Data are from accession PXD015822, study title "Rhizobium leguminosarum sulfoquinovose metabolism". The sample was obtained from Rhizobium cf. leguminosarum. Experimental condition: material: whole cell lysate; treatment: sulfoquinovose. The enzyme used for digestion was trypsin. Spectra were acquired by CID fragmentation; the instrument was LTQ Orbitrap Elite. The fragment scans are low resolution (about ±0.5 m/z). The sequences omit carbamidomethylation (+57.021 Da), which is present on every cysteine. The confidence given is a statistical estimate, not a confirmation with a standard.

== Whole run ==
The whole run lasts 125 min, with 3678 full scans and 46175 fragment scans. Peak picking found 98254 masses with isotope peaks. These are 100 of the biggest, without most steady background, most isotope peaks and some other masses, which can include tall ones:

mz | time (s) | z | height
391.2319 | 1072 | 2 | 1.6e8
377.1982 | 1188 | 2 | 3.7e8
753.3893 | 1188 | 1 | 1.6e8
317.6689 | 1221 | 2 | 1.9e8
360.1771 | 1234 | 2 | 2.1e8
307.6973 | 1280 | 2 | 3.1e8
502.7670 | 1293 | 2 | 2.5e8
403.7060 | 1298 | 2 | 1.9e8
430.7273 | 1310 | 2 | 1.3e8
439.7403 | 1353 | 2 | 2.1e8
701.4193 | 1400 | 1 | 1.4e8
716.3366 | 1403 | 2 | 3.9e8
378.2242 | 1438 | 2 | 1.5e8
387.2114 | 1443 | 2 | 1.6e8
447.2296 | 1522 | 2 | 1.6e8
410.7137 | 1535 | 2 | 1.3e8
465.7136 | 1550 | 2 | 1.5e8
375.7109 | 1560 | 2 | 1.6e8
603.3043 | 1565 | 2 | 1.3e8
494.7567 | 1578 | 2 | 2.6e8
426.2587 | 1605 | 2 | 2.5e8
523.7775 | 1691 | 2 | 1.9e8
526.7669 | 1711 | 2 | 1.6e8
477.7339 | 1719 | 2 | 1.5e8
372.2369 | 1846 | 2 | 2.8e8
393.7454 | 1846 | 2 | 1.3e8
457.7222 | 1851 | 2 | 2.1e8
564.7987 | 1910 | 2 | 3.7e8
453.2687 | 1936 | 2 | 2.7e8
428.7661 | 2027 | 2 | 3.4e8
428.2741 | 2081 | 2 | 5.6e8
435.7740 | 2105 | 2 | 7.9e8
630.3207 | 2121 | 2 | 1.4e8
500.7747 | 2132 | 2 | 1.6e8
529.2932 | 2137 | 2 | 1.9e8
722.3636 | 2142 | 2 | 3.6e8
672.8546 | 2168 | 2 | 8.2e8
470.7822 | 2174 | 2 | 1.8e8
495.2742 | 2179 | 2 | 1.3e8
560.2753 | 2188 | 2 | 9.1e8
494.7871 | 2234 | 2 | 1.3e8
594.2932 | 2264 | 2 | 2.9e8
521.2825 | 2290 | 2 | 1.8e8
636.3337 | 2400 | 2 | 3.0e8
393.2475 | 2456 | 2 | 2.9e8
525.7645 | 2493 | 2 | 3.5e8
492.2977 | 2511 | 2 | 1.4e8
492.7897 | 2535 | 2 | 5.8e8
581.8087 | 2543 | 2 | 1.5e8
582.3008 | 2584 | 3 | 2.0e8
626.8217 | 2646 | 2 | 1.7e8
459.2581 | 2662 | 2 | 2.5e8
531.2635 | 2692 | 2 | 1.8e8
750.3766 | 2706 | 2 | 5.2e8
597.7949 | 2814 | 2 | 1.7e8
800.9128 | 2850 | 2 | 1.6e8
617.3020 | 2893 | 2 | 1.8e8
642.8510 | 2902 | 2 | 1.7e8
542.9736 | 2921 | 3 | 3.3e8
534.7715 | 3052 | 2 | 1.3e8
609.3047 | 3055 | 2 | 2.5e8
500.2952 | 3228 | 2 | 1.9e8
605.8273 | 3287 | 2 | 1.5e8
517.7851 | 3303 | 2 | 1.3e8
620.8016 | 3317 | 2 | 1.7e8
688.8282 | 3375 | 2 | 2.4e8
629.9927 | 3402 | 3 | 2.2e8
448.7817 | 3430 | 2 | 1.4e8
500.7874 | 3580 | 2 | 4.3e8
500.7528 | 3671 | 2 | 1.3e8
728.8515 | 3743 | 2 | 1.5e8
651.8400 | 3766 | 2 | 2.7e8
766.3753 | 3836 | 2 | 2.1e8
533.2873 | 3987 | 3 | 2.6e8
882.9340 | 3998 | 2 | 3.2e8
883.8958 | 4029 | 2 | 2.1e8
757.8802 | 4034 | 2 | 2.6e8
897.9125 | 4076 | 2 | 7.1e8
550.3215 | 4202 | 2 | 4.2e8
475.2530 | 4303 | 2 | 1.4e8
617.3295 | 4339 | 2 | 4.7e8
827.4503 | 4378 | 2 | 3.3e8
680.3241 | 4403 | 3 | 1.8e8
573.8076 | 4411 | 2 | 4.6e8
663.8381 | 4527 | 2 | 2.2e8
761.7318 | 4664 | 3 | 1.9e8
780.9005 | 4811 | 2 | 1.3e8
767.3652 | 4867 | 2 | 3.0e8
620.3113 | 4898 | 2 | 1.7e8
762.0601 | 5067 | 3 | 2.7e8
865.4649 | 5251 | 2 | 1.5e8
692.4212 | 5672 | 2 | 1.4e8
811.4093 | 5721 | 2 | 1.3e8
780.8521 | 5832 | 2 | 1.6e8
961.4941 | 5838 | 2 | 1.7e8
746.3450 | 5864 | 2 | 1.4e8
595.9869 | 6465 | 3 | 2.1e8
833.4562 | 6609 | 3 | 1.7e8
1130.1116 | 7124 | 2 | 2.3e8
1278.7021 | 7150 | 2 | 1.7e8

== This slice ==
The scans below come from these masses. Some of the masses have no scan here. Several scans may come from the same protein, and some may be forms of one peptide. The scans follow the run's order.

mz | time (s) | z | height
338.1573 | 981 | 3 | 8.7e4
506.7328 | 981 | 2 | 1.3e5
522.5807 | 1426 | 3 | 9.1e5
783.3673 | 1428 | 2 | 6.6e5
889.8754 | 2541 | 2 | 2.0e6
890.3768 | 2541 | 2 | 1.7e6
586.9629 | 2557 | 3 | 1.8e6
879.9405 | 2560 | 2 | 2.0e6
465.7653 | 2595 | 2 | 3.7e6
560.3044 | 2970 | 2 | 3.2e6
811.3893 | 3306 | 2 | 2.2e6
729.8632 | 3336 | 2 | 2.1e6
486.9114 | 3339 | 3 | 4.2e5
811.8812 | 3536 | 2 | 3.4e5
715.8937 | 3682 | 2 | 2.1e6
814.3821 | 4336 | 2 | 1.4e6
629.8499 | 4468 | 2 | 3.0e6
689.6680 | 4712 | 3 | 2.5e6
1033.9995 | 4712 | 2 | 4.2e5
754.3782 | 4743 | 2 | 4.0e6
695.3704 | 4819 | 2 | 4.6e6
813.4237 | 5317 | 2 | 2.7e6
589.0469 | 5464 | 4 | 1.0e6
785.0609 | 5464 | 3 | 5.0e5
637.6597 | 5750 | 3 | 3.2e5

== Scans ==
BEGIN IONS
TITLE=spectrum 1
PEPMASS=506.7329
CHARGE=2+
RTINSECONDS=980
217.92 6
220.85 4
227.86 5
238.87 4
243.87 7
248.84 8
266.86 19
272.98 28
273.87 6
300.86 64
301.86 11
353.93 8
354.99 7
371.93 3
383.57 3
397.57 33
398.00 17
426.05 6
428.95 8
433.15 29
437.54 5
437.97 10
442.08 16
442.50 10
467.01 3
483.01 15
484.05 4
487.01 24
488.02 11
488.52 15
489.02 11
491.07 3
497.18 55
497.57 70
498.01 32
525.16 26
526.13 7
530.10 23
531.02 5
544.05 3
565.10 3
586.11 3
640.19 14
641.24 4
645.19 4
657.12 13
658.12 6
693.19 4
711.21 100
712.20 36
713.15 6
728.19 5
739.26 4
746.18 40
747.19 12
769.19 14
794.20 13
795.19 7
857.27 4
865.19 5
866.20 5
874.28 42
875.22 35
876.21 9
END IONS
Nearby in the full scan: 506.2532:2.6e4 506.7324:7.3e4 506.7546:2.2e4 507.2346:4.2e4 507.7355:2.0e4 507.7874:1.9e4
Best candidate: HETDHFAR
Confidence: very likely, 90%
Close rivals: -
Explained peaks: 530.10 y4; 645.19 y5; 746.18 y6; 875.22 y7; 437.97 y7 2+; 266.86 b2; 483.01 b4; 728.19 y6-H2O; 857.27 y7-H2O; 238.87 a2; 497.57 parent-H2O 2+; 484.05 b4 isotope; 531.02 y4 isotope; 747.19 y6 isotope; 876.21 y7 isotope

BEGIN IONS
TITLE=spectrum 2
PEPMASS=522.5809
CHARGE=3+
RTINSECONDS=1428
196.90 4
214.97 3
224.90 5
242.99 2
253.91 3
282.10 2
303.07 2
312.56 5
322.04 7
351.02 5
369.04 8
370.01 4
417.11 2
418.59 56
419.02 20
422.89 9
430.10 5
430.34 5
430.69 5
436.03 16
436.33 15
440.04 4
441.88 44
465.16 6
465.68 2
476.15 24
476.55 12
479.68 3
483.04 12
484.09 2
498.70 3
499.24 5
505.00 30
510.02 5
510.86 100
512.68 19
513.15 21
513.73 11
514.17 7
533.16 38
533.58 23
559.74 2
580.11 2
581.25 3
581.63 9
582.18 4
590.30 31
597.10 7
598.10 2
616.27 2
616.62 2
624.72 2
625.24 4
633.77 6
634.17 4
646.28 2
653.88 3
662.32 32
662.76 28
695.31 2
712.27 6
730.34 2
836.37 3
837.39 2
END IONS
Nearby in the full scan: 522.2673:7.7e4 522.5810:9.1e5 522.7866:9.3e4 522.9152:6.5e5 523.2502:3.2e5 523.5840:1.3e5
Best candidate: ELGSNNDPDAIHAGR
Confidence: near certain, 99%
Close rivals: -
Explained peaks: 303.07 y3; 836.37 y8; 418.59 y8 2+; 476.15 y9 2+; 533.16 y10 2+; 590.30 y11 2+; 633.77 y12 2+; 422.89 y12 3+; 662.32 y13 2+; 441.88 y13 3+; 242.99 b2; 730.34 b7; 369.04 b4-H2O

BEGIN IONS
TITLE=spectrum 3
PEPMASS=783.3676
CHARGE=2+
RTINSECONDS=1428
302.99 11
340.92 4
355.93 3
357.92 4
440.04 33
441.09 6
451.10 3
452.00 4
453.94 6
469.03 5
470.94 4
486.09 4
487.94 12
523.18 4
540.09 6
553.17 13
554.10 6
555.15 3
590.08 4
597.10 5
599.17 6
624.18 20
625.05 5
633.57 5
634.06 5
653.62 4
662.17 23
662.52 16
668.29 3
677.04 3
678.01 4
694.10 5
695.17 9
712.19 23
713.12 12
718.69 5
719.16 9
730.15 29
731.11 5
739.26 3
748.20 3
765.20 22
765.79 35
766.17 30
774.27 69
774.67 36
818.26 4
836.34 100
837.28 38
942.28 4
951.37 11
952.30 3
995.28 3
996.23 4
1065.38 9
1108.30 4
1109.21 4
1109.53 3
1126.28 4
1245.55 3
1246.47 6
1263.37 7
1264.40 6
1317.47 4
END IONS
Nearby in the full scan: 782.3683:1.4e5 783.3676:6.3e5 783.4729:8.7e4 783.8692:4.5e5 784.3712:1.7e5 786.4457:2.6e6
Same neutral mass as scan 2, at another charge and at about the same time. The peaks in common include scan 2's b7, y3, y8 and y13 2+.
Best candidate: ELGSNNDPDAIHAGR
Confidence: near certain, 99%
Close rivals: -
Explained peaks: 302.99 y3; 440.04 y4; 553.17 y5; 624.18 y6; 739.26 y7; 836.34 y8; 951.37 y9; 1065.38 y10; 662.17 y13 2+; 719.16 y14 2+; 730.15 b7; 942.28 b9; 1126.28 b11; 1263.37 b12; 818.26 y8-H2O; 597.10 b6-H2O; 712.19 b7-H2O; 995.28 b10-H2O; 996.23 b10-NH3; 1108.30 b11-H2O; 1245.55 b12-H2O; 1246.47 b12-NH3; 1317.47 b13-NH3; 774.27 parent-H2O 2+; 441.09 y4 isotope; 554.10 y5 isotope; 625.05 y6 isotope; 731.11 b7 isotope; 837.28 y8 isotope; 952.30 y9 isotope; 1264.40 b12 isotope

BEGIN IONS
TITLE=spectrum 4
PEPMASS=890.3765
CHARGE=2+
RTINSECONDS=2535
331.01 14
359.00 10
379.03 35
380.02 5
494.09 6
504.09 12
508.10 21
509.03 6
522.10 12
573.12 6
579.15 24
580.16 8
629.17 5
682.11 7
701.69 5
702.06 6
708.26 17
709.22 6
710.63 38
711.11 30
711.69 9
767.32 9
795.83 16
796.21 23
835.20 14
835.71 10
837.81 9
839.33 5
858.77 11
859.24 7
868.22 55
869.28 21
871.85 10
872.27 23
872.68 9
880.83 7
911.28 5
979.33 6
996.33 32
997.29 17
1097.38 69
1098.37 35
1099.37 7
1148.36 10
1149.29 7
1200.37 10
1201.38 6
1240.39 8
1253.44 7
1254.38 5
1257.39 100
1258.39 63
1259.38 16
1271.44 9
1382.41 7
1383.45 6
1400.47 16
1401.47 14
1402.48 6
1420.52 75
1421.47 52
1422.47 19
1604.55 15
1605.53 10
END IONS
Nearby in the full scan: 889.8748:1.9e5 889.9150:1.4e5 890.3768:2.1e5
Best candidate: TSGIYCTQCEAEGFR as its M+1 isotope
Confidence: near certain, 99%
Close rivals: -
Explained peaks: 379.03 y3; 508.10 y4; 579.15 y5; 708.26 y6; 868.22 y7; 996.33 y8; 1097.38 y9; 1257.39 y10; 629.17 y10 2+; 1420.52 y11; 710.63 y11 2+; 767.32 y12 2+; 796.21 y13 2+; 839.33 y14 2+; 359.00 b4; 522.10 b5; 682.11 b6; 911.28 b8; 1200.37 b10; 1271.44 b11; 1400.47 b12; 1604.55 b14; 979.33 y8-NH3; 1240.39 y10-NH3; 701.69 y11-H2O 2+; 504.09 b5-H2O; 1253.44 b11-H2O; 1382.41 b12-H2O; 494.09 a5; 880.83 parent-H2O 2+; 380.02 y3 isotope; 509.03 y4 isotope; 580.16 y5 isotope; 709.22 y6 isotope; 869.28 y7 isotope; 997.29 y8 isotope; 1098.37 y9 isotope; 1201.38 b10 isotope; 1258.39 y10 isotope; 1401.47 b12 isotope; 1421.47 y11 isotope; 1605.53 b14 isotope

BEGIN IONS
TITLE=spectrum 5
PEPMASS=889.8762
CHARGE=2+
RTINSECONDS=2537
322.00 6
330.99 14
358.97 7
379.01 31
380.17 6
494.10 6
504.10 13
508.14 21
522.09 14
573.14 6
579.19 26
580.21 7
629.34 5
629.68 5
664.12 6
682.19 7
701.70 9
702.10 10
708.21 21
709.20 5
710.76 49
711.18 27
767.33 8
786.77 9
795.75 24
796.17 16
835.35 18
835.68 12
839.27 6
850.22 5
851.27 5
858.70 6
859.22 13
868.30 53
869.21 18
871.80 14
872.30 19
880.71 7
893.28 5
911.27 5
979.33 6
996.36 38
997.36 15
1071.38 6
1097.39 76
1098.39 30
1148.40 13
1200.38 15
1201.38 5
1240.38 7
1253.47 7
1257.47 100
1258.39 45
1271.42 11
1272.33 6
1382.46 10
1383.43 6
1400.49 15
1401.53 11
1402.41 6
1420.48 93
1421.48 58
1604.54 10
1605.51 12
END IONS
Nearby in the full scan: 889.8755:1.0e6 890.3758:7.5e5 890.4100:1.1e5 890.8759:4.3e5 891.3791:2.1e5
Best candidate: TSGIYCTQCEAEGFR
Confidence: near certain, 99%
Close rivals: -
Explained peaks: 322.00 y2; 379.01 y3; 508.14 y4; 579.19 y5; 708.21 y6; 868.30 y7; 996.36 y8; 1097.39 y9; 1257.47 y10; 629.68 y10 2+; 1420.48 y11; 710.76 y11 2+; 767.33 y12 2+; 795.75 y13 2+; 839.27 y14 2+; 358.97 b4; 522.09 b5; 682.19 b6; 911.27 b8; 1071.38 b9; 1200.38 b10; 1271.42 b11; 1400.49 b12; 1604.54 b14; 850.22 y7-H2O; 979.33 y8-NH3; 1240.38 y10-NH3; 701.70 y11-H2O 2+; 786.77 y13-H2O 2+; 504.10 b5-H2O; 664.12 b6-H2O; 893.28 b8-H2O; 1253.47 b11-H2O; 1382.46 b12-H2O; 494.10 a5; 880.71 parent-H2O 2+; 380.17 y3 isotope; 580.21 y5 isotope; 709.20 y6 isotope; 869.21 y7 isotope; 997.36 y8 isotope; 1098.39 y9 isotope; 1201.38 b10 isotope; 1258.39 y10 isotope; 1272.33 b11 isotope; 1401.53 b12 isotope; 1421.48 y11 isotope; 1605.51 b14 isotope

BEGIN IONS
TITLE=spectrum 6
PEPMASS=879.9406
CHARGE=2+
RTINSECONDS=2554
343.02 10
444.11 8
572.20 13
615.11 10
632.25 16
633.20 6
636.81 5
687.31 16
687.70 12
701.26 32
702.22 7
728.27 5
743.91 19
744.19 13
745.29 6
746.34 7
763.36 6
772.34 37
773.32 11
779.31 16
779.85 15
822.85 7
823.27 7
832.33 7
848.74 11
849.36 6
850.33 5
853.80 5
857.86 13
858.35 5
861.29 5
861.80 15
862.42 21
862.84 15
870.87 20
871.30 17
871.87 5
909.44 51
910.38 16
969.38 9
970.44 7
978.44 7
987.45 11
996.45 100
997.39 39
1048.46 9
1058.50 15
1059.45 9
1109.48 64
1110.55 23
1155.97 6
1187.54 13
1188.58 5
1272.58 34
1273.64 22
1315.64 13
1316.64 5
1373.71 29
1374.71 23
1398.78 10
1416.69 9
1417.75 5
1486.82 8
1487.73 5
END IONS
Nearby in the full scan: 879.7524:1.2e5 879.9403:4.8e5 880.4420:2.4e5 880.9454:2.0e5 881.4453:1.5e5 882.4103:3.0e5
Best candidate: NSALTYLSHAEQTPAR
Confidence: near certain, 99%
Close rivals: -
Explained peaks: 343.02 y3; 444.11 y4; 572.20 y5; 701.26 y6; 772.34 y7; 909.44 y8; 996.45 y9; 1109.48 y10; 1272.58 y11; 636.81 y11 2+; 1373.71 y12; 687.31 y12 2+; 1486.82 y13; 743.91 y13 2+; 779.31 y14 2+; 822.85 y15 2+; 763.36 b7; 987.45 b9; 1058.50 b10; 1187.54 b11; 1315.64 b12; 1416.69 b13; 978.44 y9-H2O; 632.25 b6-H2O; 746.34 b7-NH3; 832.33 b8-H2O; 969.38 b9-H2O; 870.87 parent-H2O 2+; 702.22 y6 isotope; 773.32 y7 isotope; 910.38 y8 isotope; 997.39 y9 isotope; 1059.45 b10 isotope; 1110.55 y10 isotope; 1188.58 b11 isotope; 1273.64 y11 isotope; 1316.64 b12 isotope; 1374.71 y12 isotope; 1417.75 b13 isotope; 1487.73 y13 isotope

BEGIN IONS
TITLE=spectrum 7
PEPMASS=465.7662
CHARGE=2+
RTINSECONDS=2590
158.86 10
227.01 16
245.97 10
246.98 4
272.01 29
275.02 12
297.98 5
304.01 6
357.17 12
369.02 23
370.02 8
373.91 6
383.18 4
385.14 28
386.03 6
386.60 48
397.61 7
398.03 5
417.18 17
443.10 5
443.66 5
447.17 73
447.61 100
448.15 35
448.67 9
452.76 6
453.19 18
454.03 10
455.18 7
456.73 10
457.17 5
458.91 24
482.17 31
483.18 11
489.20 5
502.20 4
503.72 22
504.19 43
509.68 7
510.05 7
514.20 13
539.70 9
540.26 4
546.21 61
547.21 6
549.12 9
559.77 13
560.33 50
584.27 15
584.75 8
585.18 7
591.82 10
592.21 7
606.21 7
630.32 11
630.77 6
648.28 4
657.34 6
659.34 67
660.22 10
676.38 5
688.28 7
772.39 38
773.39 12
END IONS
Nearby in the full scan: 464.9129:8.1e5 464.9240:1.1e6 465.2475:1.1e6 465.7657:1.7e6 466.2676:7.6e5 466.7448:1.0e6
Best candidate: SALIEIER
Confidence: likely, 75%
Close rivals: -
Explained peaks: 304.01 y2; 417.18 y3; 546.21 y4; 659.34 y5; 772.39 y6; 386.60 y6 2+; 158.86 b2; 272.01 b3; 385.14 b4; 514.20 b5; 357.17 a4; 456.73 parent-H2O 2+; 386.03 b4 isotope; 547.21 y4 isotope; 660.22 y5 isotope; 773.39 y6 isotope

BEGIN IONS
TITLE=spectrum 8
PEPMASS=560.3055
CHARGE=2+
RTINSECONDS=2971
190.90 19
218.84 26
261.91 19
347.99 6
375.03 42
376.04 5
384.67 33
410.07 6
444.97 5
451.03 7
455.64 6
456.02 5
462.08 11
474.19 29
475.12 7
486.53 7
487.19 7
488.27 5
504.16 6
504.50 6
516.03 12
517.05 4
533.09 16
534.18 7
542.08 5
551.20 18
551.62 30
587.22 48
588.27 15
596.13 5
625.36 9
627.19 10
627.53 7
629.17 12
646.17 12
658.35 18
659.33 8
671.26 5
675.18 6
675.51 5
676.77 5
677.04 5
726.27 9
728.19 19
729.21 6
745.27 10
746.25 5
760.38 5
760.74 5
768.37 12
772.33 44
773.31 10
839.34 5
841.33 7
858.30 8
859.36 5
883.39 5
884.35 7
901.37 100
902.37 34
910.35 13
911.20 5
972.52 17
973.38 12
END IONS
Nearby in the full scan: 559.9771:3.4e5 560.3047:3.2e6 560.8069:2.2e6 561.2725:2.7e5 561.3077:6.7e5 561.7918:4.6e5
Best candidate: FAENALVIDK
Confidence: near certain, 99%
Close rivals: -
Explained peaks: 261.91 y2; 375.03 y3; 474.19 y4; 587.22 y5; 658.35 y6; 772.33 y7; 901.37 y8; 972.52 y9; 347.99 b3; 462.08 b4; 533.09 b5; 646.17 b6; 745.27 b7; 858.30 b8; 973.38 b9; 883.39 y8-H2O; 884.35 y8-NH3; 444.97 b4-NH3; 516.03 b5-NH3; 629.17 b6-NH3; 728.19 b7-NH3; 841.33 b8-NH3; 190.90 a2; 551.20 parent-H2O 2+; 376.04 y3 isotope; 475.12 y4 isotope; 517.05 b5-NH3 isotope; 534.18 b5 isotope; 588.27 y5 isotope; 659.33 y6 isotope; 729.21 b7-NH3 isotope; 746.25 b7 isotope; 773.31 y7 isotope; 859.36 b8 isotope; 902.37 y8 isotope

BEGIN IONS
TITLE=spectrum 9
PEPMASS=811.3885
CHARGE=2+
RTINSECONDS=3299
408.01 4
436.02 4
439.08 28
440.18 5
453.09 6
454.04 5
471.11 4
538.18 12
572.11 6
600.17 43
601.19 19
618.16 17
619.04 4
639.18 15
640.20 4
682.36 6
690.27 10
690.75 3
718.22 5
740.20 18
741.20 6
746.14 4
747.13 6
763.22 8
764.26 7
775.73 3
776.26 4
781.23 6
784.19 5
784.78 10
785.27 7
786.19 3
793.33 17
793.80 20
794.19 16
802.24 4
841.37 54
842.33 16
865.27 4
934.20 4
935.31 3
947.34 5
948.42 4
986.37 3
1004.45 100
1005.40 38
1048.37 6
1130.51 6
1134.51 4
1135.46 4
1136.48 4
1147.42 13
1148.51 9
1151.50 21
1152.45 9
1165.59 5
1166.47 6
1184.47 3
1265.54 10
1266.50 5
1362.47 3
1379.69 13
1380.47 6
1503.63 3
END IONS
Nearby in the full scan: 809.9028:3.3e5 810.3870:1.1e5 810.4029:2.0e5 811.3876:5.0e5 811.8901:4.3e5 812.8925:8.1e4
Best candidate: EINNFYTTTVYEK
Confidence: near certain, 99%
Close rivals: -
Explained peaks: 439.08 y3; 538.18 y4; 639.18 y5; 740.20 y6; 841.37 y7; 1004.45 y8; 1151.50 y9; 1265.54 y10; 1379.69 y11; 690.27 y11 2+; 471.11 b4; 618.16 b5; 781.23 b6; 986.37 y8-H2O; 1134.51 y9-NH3; 1362.47 y11-NH3; 453.09 b4-H2O; 600.17 b5-H2O; 763.22 b6-H2O; 865.27 b7-NH3; 1165.59 b10-H2O; 1166.47 b10-NH3; 440.18 y3 isotope; 619.04 b5 isotope; 640.20 y5 isotope; 741.20 y6 isotope; 842.33 y7 isotope; 1005.40 y8 isotope; 1152.45 y9 isotope; 1266.50 y10 isotope

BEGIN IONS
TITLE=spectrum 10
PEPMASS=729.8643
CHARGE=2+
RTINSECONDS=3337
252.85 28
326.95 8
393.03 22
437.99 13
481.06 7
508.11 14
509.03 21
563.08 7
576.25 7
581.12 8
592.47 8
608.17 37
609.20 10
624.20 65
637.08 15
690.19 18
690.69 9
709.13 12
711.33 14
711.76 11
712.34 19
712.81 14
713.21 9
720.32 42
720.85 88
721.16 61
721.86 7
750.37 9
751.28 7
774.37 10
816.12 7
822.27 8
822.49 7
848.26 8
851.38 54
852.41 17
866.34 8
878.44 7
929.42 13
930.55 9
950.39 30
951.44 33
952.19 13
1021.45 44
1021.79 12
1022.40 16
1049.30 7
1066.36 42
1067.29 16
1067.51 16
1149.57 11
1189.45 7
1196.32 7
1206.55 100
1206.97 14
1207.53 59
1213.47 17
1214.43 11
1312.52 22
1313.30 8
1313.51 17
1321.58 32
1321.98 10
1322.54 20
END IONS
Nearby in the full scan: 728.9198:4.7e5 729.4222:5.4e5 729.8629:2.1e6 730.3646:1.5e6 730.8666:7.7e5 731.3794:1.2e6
Best candidate: HDGQAVTIEDFVK
Confidence: near certain, 99%
Close rivals: -
Explained peaks: 393.03 y3; 508.11 y4; 637.08 y5; 750.37 y6; 851.38 y7; 950.39 y8; 1021.45 y9; 1149.57 y10; 1206.55 y11; 1321.58 y12; 252.85 b2; 437.99 b4; 509.03 b5; 608.17 b6; 709.13 b7; 822.27 b8; 951.44 b9; 1066.36 b10; 1213.47 b11; 1312.52 b12; 1189.45 y11-NH3; 1049.30 b10-NH3; 1196.32 b11-NH3; 481.06 a5; 720.85 parent-H2O 2+; 609.20 b6 isotope; 852.41 y7 isotope; 1067.29 b10 isotope; 1214.43 b11 isotope

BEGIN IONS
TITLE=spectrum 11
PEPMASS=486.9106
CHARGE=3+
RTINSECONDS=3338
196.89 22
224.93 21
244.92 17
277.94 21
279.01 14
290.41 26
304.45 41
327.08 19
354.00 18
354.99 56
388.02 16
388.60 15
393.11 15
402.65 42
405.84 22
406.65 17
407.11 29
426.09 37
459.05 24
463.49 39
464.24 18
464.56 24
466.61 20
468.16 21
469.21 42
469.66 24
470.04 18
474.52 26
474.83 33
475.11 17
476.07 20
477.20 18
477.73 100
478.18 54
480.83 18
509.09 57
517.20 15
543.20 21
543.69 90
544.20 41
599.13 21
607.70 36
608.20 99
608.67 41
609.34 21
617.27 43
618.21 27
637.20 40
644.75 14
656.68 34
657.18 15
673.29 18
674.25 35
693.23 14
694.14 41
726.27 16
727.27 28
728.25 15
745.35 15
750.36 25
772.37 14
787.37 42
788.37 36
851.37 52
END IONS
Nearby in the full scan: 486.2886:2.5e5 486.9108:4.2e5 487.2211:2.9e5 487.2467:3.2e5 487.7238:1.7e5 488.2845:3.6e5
Same neutral mass as scan 10, in a different charge state and at about the same time. Recurring here: that scan's b5, b6, y3, y5, y6 and y7.
Best candidate: HDGQAVTIEDFVK
Confidence: near certain, 98%
Close rivals: -
Explained peaks: 393.11 y3; 637.20 y5; 750.36 y6; 851.37 y7; 426.09 y7 2+; 509.09 b5; 608.20 b6; 304.45 b6 2+; 354.99 b7 2+; 607.70 b11 2+; 656.68 b12 2+; 224.93 a2

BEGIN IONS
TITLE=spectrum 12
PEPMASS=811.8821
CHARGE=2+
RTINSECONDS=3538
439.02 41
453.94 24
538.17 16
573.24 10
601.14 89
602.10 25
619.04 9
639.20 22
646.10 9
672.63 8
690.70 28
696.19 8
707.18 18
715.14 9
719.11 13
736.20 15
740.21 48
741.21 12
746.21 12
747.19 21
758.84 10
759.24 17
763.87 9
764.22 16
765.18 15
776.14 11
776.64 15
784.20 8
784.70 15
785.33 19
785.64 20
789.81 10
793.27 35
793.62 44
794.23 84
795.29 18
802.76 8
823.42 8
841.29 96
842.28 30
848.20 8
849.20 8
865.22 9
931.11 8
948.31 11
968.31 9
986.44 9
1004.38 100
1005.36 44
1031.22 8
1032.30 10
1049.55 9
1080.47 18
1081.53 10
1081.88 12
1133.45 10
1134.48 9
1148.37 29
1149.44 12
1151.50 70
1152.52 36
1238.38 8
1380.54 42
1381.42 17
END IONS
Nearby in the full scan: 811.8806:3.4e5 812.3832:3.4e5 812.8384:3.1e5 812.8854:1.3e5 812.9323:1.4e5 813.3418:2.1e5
Compared with scan 9, the neutral mass is about 0.99 Da heavier. Shared peaks include that scan's y3, y4, y5, y6, y7, y8, y9 and y11 2+.
Best candidate: EIN[Deamidated]NFYTTTVYEK
Confidence: toss-up, 60%
Close rivals: EINN[Deamidated]FYTTTVYEK (toss-up, 40%)
The site of the modification is ambiguous.
Explained peaks under the best match: 439.02 y3; 538.17 y4; 639.20 y5; 740.21 y6; 841.29 y7; 1004.38 y8; 1151.50 y9; 1380.54 y11; 690.70 y11 2+; 619.04 b5; 823.42 y7-H2O; 1133.45 y9-H2O; 601.14 b5-H2O; 764.22 b6-H2O; 865.22 b7-H2O; 802.76 parent-H2O 2+; 741.21 y6 isotope; 842.28 y7 isotope; 1005.36 y8 isotope; 1134.48 y9-H2O isotope; 1152.52 y9 isotope; 1381.42 y11 isotope

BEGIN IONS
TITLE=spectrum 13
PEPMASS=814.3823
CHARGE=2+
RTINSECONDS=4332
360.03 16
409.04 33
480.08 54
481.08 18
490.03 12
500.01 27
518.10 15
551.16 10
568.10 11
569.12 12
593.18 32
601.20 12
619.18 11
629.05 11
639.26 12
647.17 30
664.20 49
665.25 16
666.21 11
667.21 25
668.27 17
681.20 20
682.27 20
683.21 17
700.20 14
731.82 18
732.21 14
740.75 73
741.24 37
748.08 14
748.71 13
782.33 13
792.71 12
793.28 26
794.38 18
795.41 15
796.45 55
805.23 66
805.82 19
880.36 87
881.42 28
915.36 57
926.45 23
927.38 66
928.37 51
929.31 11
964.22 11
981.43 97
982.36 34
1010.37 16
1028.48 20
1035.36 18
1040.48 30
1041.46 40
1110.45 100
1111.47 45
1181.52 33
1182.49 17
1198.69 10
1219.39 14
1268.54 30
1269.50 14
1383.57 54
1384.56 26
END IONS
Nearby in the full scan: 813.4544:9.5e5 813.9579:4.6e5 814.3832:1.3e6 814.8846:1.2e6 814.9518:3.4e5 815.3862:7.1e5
Best candidate: FPDSAETSEALASFR
Confidence: near certain, 99%
Close rivals: -
Explained peaks: 409.04 y3; 480.08 y4; 593.18 y5; 664.20 y6; 793.28 y7; 880.36 y8; 981.43 y9; 1110.45 y10; 1181.52 y11; 1268.54 y12; 1383.57 y13; 740.75 y14 2+; 360.03 b3; 518.10 b5; 647.17 b6; 748.08 b7; 964.22 b9; 1035.36 b10; 1219.39 b12; 619.18 a6; 805.23 parent-H2O 2+; 481.08 y4 isotope; 665.25 y6 isotope; 794.38 y7 isotope; 881.42 y8 isotope; 982.36 y9 isotope; 1111.47 y10 isotope; 1182.49 y11 isotope; 1269.50 y12 isotope; 1384.56 y13 isotope

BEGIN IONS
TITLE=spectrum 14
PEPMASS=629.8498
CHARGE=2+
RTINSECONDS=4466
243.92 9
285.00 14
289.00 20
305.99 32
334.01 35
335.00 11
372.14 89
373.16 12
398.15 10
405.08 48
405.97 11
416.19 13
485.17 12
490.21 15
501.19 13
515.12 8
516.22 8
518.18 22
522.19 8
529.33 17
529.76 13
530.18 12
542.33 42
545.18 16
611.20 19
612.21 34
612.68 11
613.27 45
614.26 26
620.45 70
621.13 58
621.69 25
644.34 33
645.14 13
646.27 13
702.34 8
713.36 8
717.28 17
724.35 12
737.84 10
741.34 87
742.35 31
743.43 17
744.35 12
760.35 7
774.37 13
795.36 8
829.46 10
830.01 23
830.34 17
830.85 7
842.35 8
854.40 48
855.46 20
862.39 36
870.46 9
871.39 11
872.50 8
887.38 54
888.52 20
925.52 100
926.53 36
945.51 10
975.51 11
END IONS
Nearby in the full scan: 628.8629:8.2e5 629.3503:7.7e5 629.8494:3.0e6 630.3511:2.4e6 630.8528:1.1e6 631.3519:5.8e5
Best candidate: WFAIQAGIPGAK
Confidence: near certain, 99%
Close rivals: -
Explained peaks: 372.14 y4; 485.17 y5; 542.33 y6; 613.27 y7; 741.34 y8; 854.40 y9; 925.52 y10; 334.01 b2; 405.08 b3; 518.18 b4; 646.27 b5; 717.28 b6; 774.37 b7; 887.38 b8; 724.35 y8-NH3; 870.46 b8-NH3; 305.99 a2; 490.21 a4; 620.45 parent-H2O 2+; 373.16 y4 isotope; 405.97 b3 isotope; 742.35 y8 isotope; 855.46 y9 isotope; 888.52 b8 isotope; 926.53 y10 isotope

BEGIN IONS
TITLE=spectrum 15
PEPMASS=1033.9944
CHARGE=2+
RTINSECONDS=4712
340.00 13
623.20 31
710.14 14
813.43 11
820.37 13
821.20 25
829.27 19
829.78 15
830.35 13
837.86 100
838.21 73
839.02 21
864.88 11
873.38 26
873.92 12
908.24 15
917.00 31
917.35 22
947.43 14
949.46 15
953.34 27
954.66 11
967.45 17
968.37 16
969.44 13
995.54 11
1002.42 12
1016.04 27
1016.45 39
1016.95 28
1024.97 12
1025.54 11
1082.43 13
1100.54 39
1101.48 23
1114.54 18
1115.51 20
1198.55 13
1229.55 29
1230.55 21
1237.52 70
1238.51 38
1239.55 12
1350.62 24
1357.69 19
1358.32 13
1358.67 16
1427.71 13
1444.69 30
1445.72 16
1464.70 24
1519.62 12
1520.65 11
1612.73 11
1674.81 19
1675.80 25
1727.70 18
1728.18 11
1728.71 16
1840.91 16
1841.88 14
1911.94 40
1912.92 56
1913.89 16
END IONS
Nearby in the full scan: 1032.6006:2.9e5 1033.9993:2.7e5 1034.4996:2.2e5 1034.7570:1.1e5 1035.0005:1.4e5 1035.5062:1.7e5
Best candidate: SFSAPINLHFDQSPADLAH
Confidence: near certain, 99%
Close rivals: -
Explained peaks: 623.20 y6; 953.34 y9; 1100.54 y10; 1237.52 y11; 1350.62 y12; 1464.70 y13; 1674.81 y15; 837.86 y15 2+; 873.38 y16 2+; 917.00 y17 2+; 967.45 b9; 1114.54 b10; 1229.55 b11; 1357.69 b12; 1444.69 b13; 1612.73 b15; 1727.70 b16; 1840.91 b17; 1911.94 b18; 820.37 y8-H2O; 1082.43 y10-H2O; 813.43 b8-NH3; 949.46 b9-H2O; 1427.71 b13-NH3; 1024.97 parent-H2O 2+; 1101.48 y10 isotope; 1230.55 b11 isotope; 1238.51 y11 isotope; 1445.72 b13 isotope; 1841.88 b17 isotope; 1912.92 b18 isotope

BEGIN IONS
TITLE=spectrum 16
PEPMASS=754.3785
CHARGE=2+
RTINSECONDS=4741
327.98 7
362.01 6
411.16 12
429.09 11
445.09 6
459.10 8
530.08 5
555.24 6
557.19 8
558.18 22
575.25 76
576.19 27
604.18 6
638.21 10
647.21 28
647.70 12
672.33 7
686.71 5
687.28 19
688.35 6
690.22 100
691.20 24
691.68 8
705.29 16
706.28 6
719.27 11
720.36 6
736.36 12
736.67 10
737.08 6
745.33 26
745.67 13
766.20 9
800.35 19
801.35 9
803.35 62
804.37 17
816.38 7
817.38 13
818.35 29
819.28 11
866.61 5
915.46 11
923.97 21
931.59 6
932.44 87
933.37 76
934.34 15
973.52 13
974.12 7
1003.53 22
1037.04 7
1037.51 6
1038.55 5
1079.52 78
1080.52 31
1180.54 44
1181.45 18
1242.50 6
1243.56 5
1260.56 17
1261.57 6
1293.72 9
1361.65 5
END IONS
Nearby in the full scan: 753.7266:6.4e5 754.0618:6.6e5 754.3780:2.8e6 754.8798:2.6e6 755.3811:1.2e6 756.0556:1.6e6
Best candidate: VDLTFELDPTETK
Confidence: near certain, 99%
Close rivals: -
Explained peaks: 575.25 y5; 690.22 y6; 803.35 y7; 932.44 y8; 1079.52 y9; 1180.54 y10; 1293.72 y11; 647.21 y11 2+; 429.09 b4; 705.29 b6; 818.35 b7; 1260.56 b11; 1361.65 b12; 557.19 y5-H2O; 672.33 y6-H2O; 411.16 b4-H2O; 687.28 b6-H2O; 800.35 b7-H2O; 1242.50 b11-H2O; 558.18 y5-NH3 or b5-H2O; 915.46 b8-H2O or y8-NH3; 745.33 parent-H2O 2+; 688.35 b6-H2O isotope; 691.20 y6 isotope; 706.28 b6 isotope; 801.35 b7-H2O isotope; 804.37 y7 isotope; 819.28 b7 isotope; 1080.52 y9 isotope; 1181.45 y10 isotope; 1261.57 b11 isotope

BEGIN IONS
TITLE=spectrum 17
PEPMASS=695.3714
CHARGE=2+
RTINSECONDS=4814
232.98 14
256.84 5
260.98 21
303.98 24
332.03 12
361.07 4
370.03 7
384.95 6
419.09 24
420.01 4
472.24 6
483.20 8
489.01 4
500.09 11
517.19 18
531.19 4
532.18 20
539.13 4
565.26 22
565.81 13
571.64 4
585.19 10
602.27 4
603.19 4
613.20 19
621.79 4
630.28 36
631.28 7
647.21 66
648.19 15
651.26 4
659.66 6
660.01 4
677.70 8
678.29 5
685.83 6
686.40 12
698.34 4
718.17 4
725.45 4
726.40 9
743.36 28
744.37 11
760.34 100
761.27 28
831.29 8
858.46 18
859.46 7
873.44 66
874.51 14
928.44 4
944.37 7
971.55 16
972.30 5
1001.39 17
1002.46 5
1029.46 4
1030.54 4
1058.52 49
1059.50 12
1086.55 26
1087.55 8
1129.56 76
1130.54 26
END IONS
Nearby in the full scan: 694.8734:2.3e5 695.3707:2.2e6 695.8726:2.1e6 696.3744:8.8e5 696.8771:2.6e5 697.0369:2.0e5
Best candidate: FLAGQILDIDER
Confidence: near certain, 99%
Close rivals: -
Explained peaks: 419.09 y3; 532.18 y4; 647.21 y5; 760.34 y6; 873.44 y7; 1001.39 y8; 1058.52 y9; 1129.56 y10; 565.26 y10 2+; 621.79 y11 2+; 260.98 b2; 332.03 b3; 517.19 b5; 630.28 b6; 743.36 b7; 858.46 b8; 971.55 b9; 1086.55 b10; 500.09 b5-NH3; 725.45 b7-H2O; 726.40 b7-NH3; 232.98 a2; 361.07 a4; 602.27 a6; 303.98 y2 or a3; 686.40 parent-H2O 2+; 420.01 y3 isotope; 631.28 b6 isotope; 648.19 y5 isotope; 744.37 b7 isotope; 761.27 y6 isotope; 859.46 b8 isotope; 874.51 y7 isotope; 1002.46 y8 isotope; 1059.50 y9 isotope; 1087.55 b10 isotope; 1130.54 y10 isotope

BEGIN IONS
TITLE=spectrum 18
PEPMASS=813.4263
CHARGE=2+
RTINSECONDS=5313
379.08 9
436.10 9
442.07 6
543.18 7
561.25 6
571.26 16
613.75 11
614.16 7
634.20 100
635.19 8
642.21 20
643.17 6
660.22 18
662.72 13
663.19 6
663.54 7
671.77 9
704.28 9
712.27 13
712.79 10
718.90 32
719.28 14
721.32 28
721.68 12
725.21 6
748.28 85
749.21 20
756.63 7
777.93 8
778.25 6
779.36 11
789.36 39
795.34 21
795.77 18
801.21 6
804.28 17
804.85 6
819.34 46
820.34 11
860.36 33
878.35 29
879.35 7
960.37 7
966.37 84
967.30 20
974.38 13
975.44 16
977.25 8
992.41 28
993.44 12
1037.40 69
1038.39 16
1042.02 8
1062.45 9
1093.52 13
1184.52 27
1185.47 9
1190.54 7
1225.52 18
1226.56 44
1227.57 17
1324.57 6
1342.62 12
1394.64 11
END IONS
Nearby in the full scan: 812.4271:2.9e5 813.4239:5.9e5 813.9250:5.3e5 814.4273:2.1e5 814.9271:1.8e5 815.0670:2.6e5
Best candidate: ALVGTFAFANPTGFGR
Confidence: near certain, 99%
Close rivals: -
Explained peaks: 379.08 y3; 436.10 y4; 634.20 y6; 748.28 y7; 819.34 y8; 966.37 y9; 1037.40 y10; 1184.52 y11; 1342.62 y13; 671.77 y13 2+; 721.32 y14 2+; 777.93 y15 2+; 442.07 b5; 660.22 b7; 878.35 b9; 992.41 b10; 1190.54 b12; 1394.64 b14; 801.21 y8-H2O; 1324.57 y13-H2O; 571.26 b6-H2O; 642.21 b7-H2O; 789.36 b8-H2O; 860.36 b9-H2O; 974.38 b10-H2O; 975.44 b10-NH3; 561.25 a6; 779.36 a8; 804.28 parent-H2O 2+; 635.19 y6 isotope; 749.21 y7 isotope; 820.34 y8 isotope; 879.35 b9 isotope; 967.30 y9 isotope; 993.44 b10 isotope; 1038.39 y10 isotope; 1185.47 y11 isotope

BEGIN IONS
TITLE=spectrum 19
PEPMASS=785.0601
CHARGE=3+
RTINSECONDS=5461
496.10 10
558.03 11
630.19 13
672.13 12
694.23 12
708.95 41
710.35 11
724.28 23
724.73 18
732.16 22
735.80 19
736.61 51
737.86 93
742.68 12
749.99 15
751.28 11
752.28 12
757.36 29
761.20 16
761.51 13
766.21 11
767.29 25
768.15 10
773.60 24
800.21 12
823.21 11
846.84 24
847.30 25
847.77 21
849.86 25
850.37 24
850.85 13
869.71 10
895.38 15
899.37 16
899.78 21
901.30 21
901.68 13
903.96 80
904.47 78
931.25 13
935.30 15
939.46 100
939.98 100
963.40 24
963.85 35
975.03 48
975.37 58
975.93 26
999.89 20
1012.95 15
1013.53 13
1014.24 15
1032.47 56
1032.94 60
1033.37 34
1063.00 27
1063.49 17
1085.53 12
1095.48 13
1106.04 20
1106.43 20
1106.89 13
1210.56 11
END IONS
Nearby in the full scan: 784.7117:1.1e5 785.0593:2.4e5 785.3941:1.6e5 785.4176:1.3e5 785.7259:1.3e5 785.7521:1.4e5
Best candidate: AAFDAANNMTDLSHALTILAHR
Confidence: very likely, 90%
Close rivals: -
Explained peaks: 496.10 y4; 710.35 y6; 724.73 y13 2+; 847.30 y15 2+; 903.96 y16 2+; 939.46 y17 2+; 975.37 y18 2+; 1032.94 y19 2+; 1106.43 y20 2+; 737.86 y20 3+

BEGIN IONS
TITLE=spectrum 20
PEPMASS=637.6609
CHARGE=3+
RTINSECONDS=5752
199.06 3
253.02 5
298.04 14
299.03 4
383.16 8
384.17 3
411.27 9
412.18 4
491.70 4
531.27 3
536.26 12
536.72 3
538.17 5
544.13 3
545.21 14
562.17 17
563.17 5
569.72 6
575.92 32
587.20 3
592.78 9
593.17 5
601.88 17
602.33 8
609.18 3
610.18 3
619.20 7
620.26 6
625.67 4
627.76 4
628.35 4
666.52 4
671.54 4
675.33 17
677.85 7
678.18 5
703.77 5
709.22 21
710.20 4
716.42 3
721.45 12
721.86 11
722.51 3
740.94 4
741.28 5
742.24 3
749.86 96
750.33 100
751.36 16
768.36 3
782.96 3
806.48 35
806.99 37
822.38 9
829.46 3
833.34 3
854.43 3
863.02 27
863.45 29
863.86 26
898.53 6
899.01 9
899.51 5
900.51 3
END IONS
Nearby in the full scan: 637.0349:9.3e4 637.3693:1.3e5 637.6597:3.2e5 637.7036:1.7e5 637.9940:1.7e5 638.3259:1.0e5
Best candidate: EPMHIPLSLALFGEN[Deamidated]GGK
Confidence: long shot, 30%
Close rivals: -
Explained peaks: 562.17 y6; 709.22 y7; 822.38 y8; 601.88 b11 2+; 675.33 b12 2+; 703.77 b13 2+; 854.43 b16 2+; 544.13 y6-H2O; 536.26 b10-H2O 2+; 592.78 b11-H2O 2+; 199.06 a2; 545.21 b10 2+ or y6-NH3; 563.17 y6 isotope; 710.20 y7 isotope

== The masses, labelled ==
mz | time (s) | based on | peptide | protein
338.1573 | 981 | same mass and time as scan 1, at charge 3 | HETDHFAR | pepN
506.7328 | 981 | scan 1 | HETDHFAR | pepN
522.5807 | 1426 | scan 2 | ELGSNNDPDAIHAGR | pepN
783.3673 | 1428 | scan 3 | ELGSNNDPDAIHAGR | pepN
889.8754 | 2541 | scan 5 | TSGIYCTQCEAEGFR | pepN
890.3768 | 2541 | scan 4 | TSGIYCTQCEAEGFR as its M+1 isotope | pepN
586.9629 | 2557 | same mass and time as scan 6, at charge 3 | NSALTYLSHAEQTPAR | pepN
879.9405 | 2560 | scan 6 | NSALTYLSHAEQTPAR | pepN
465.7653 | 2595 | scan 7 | SALIEIER (uncertain) | pepN, if the peptide is right
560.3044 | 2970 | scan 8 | FAENALVIDK | pepN
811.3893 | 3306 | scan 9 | EINNFYTTTVYEK | pepN
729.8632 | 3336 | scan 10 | HDGQAVTIEDFVK | pepN
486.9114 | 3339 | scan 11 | HDGQAVTIEDFVK | pepN
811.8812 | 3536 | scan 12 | EIN[Deamidated]NFYTTTVYEK (site uncertain) | pepN
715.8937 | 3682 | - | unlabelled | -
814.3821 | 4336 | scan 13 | FPDSAETSEALASFR | pepN
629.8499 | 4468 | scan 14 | WFAIQAGIPGAK | pepN
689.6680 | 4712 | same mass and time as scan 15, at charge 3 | SFSAPINLHFDQSPADLAH | pepN
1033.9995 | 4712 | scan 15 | SFSAPINLHFDQSPADLAH | pepN
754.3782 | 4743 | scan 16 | VDLTFELDPTETK | pepN
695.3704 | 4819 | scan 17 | FLAGQILDIDER | pepN
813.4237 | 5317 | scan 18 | ALVGTFAFANPTGFGR | pepN
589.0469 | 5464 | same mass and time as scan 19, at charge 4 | AAFDAANNMTDLSHALTILAHR | pepN
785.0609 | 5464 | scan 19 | AAFDAANNMTDLSHALTILAHR | pepN
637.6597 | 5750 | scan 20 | EPMHIPLSLALFGEN[Deamidated]GGK (only a guess) | pepN, if the peptide is right

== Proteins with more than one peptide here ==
- Scans 1, 2, 3, 4, 5, 6, 8, 9, 10, 11, 12, 13, 14, 15, 16, 17, 18 and 19: 14 peptides of Aminopeptidase N (pepN, A0A7Y2W4X3, Rhizobium laguerreae). These scans cover residues 24-36, 119-133, 378-390, 418-430, 544-562, 566-573, 637-651, 693-708, 711-747, 750-771, 795-810 and 818-829 of its 882 residues. Scans 7 and 20 may belong here too.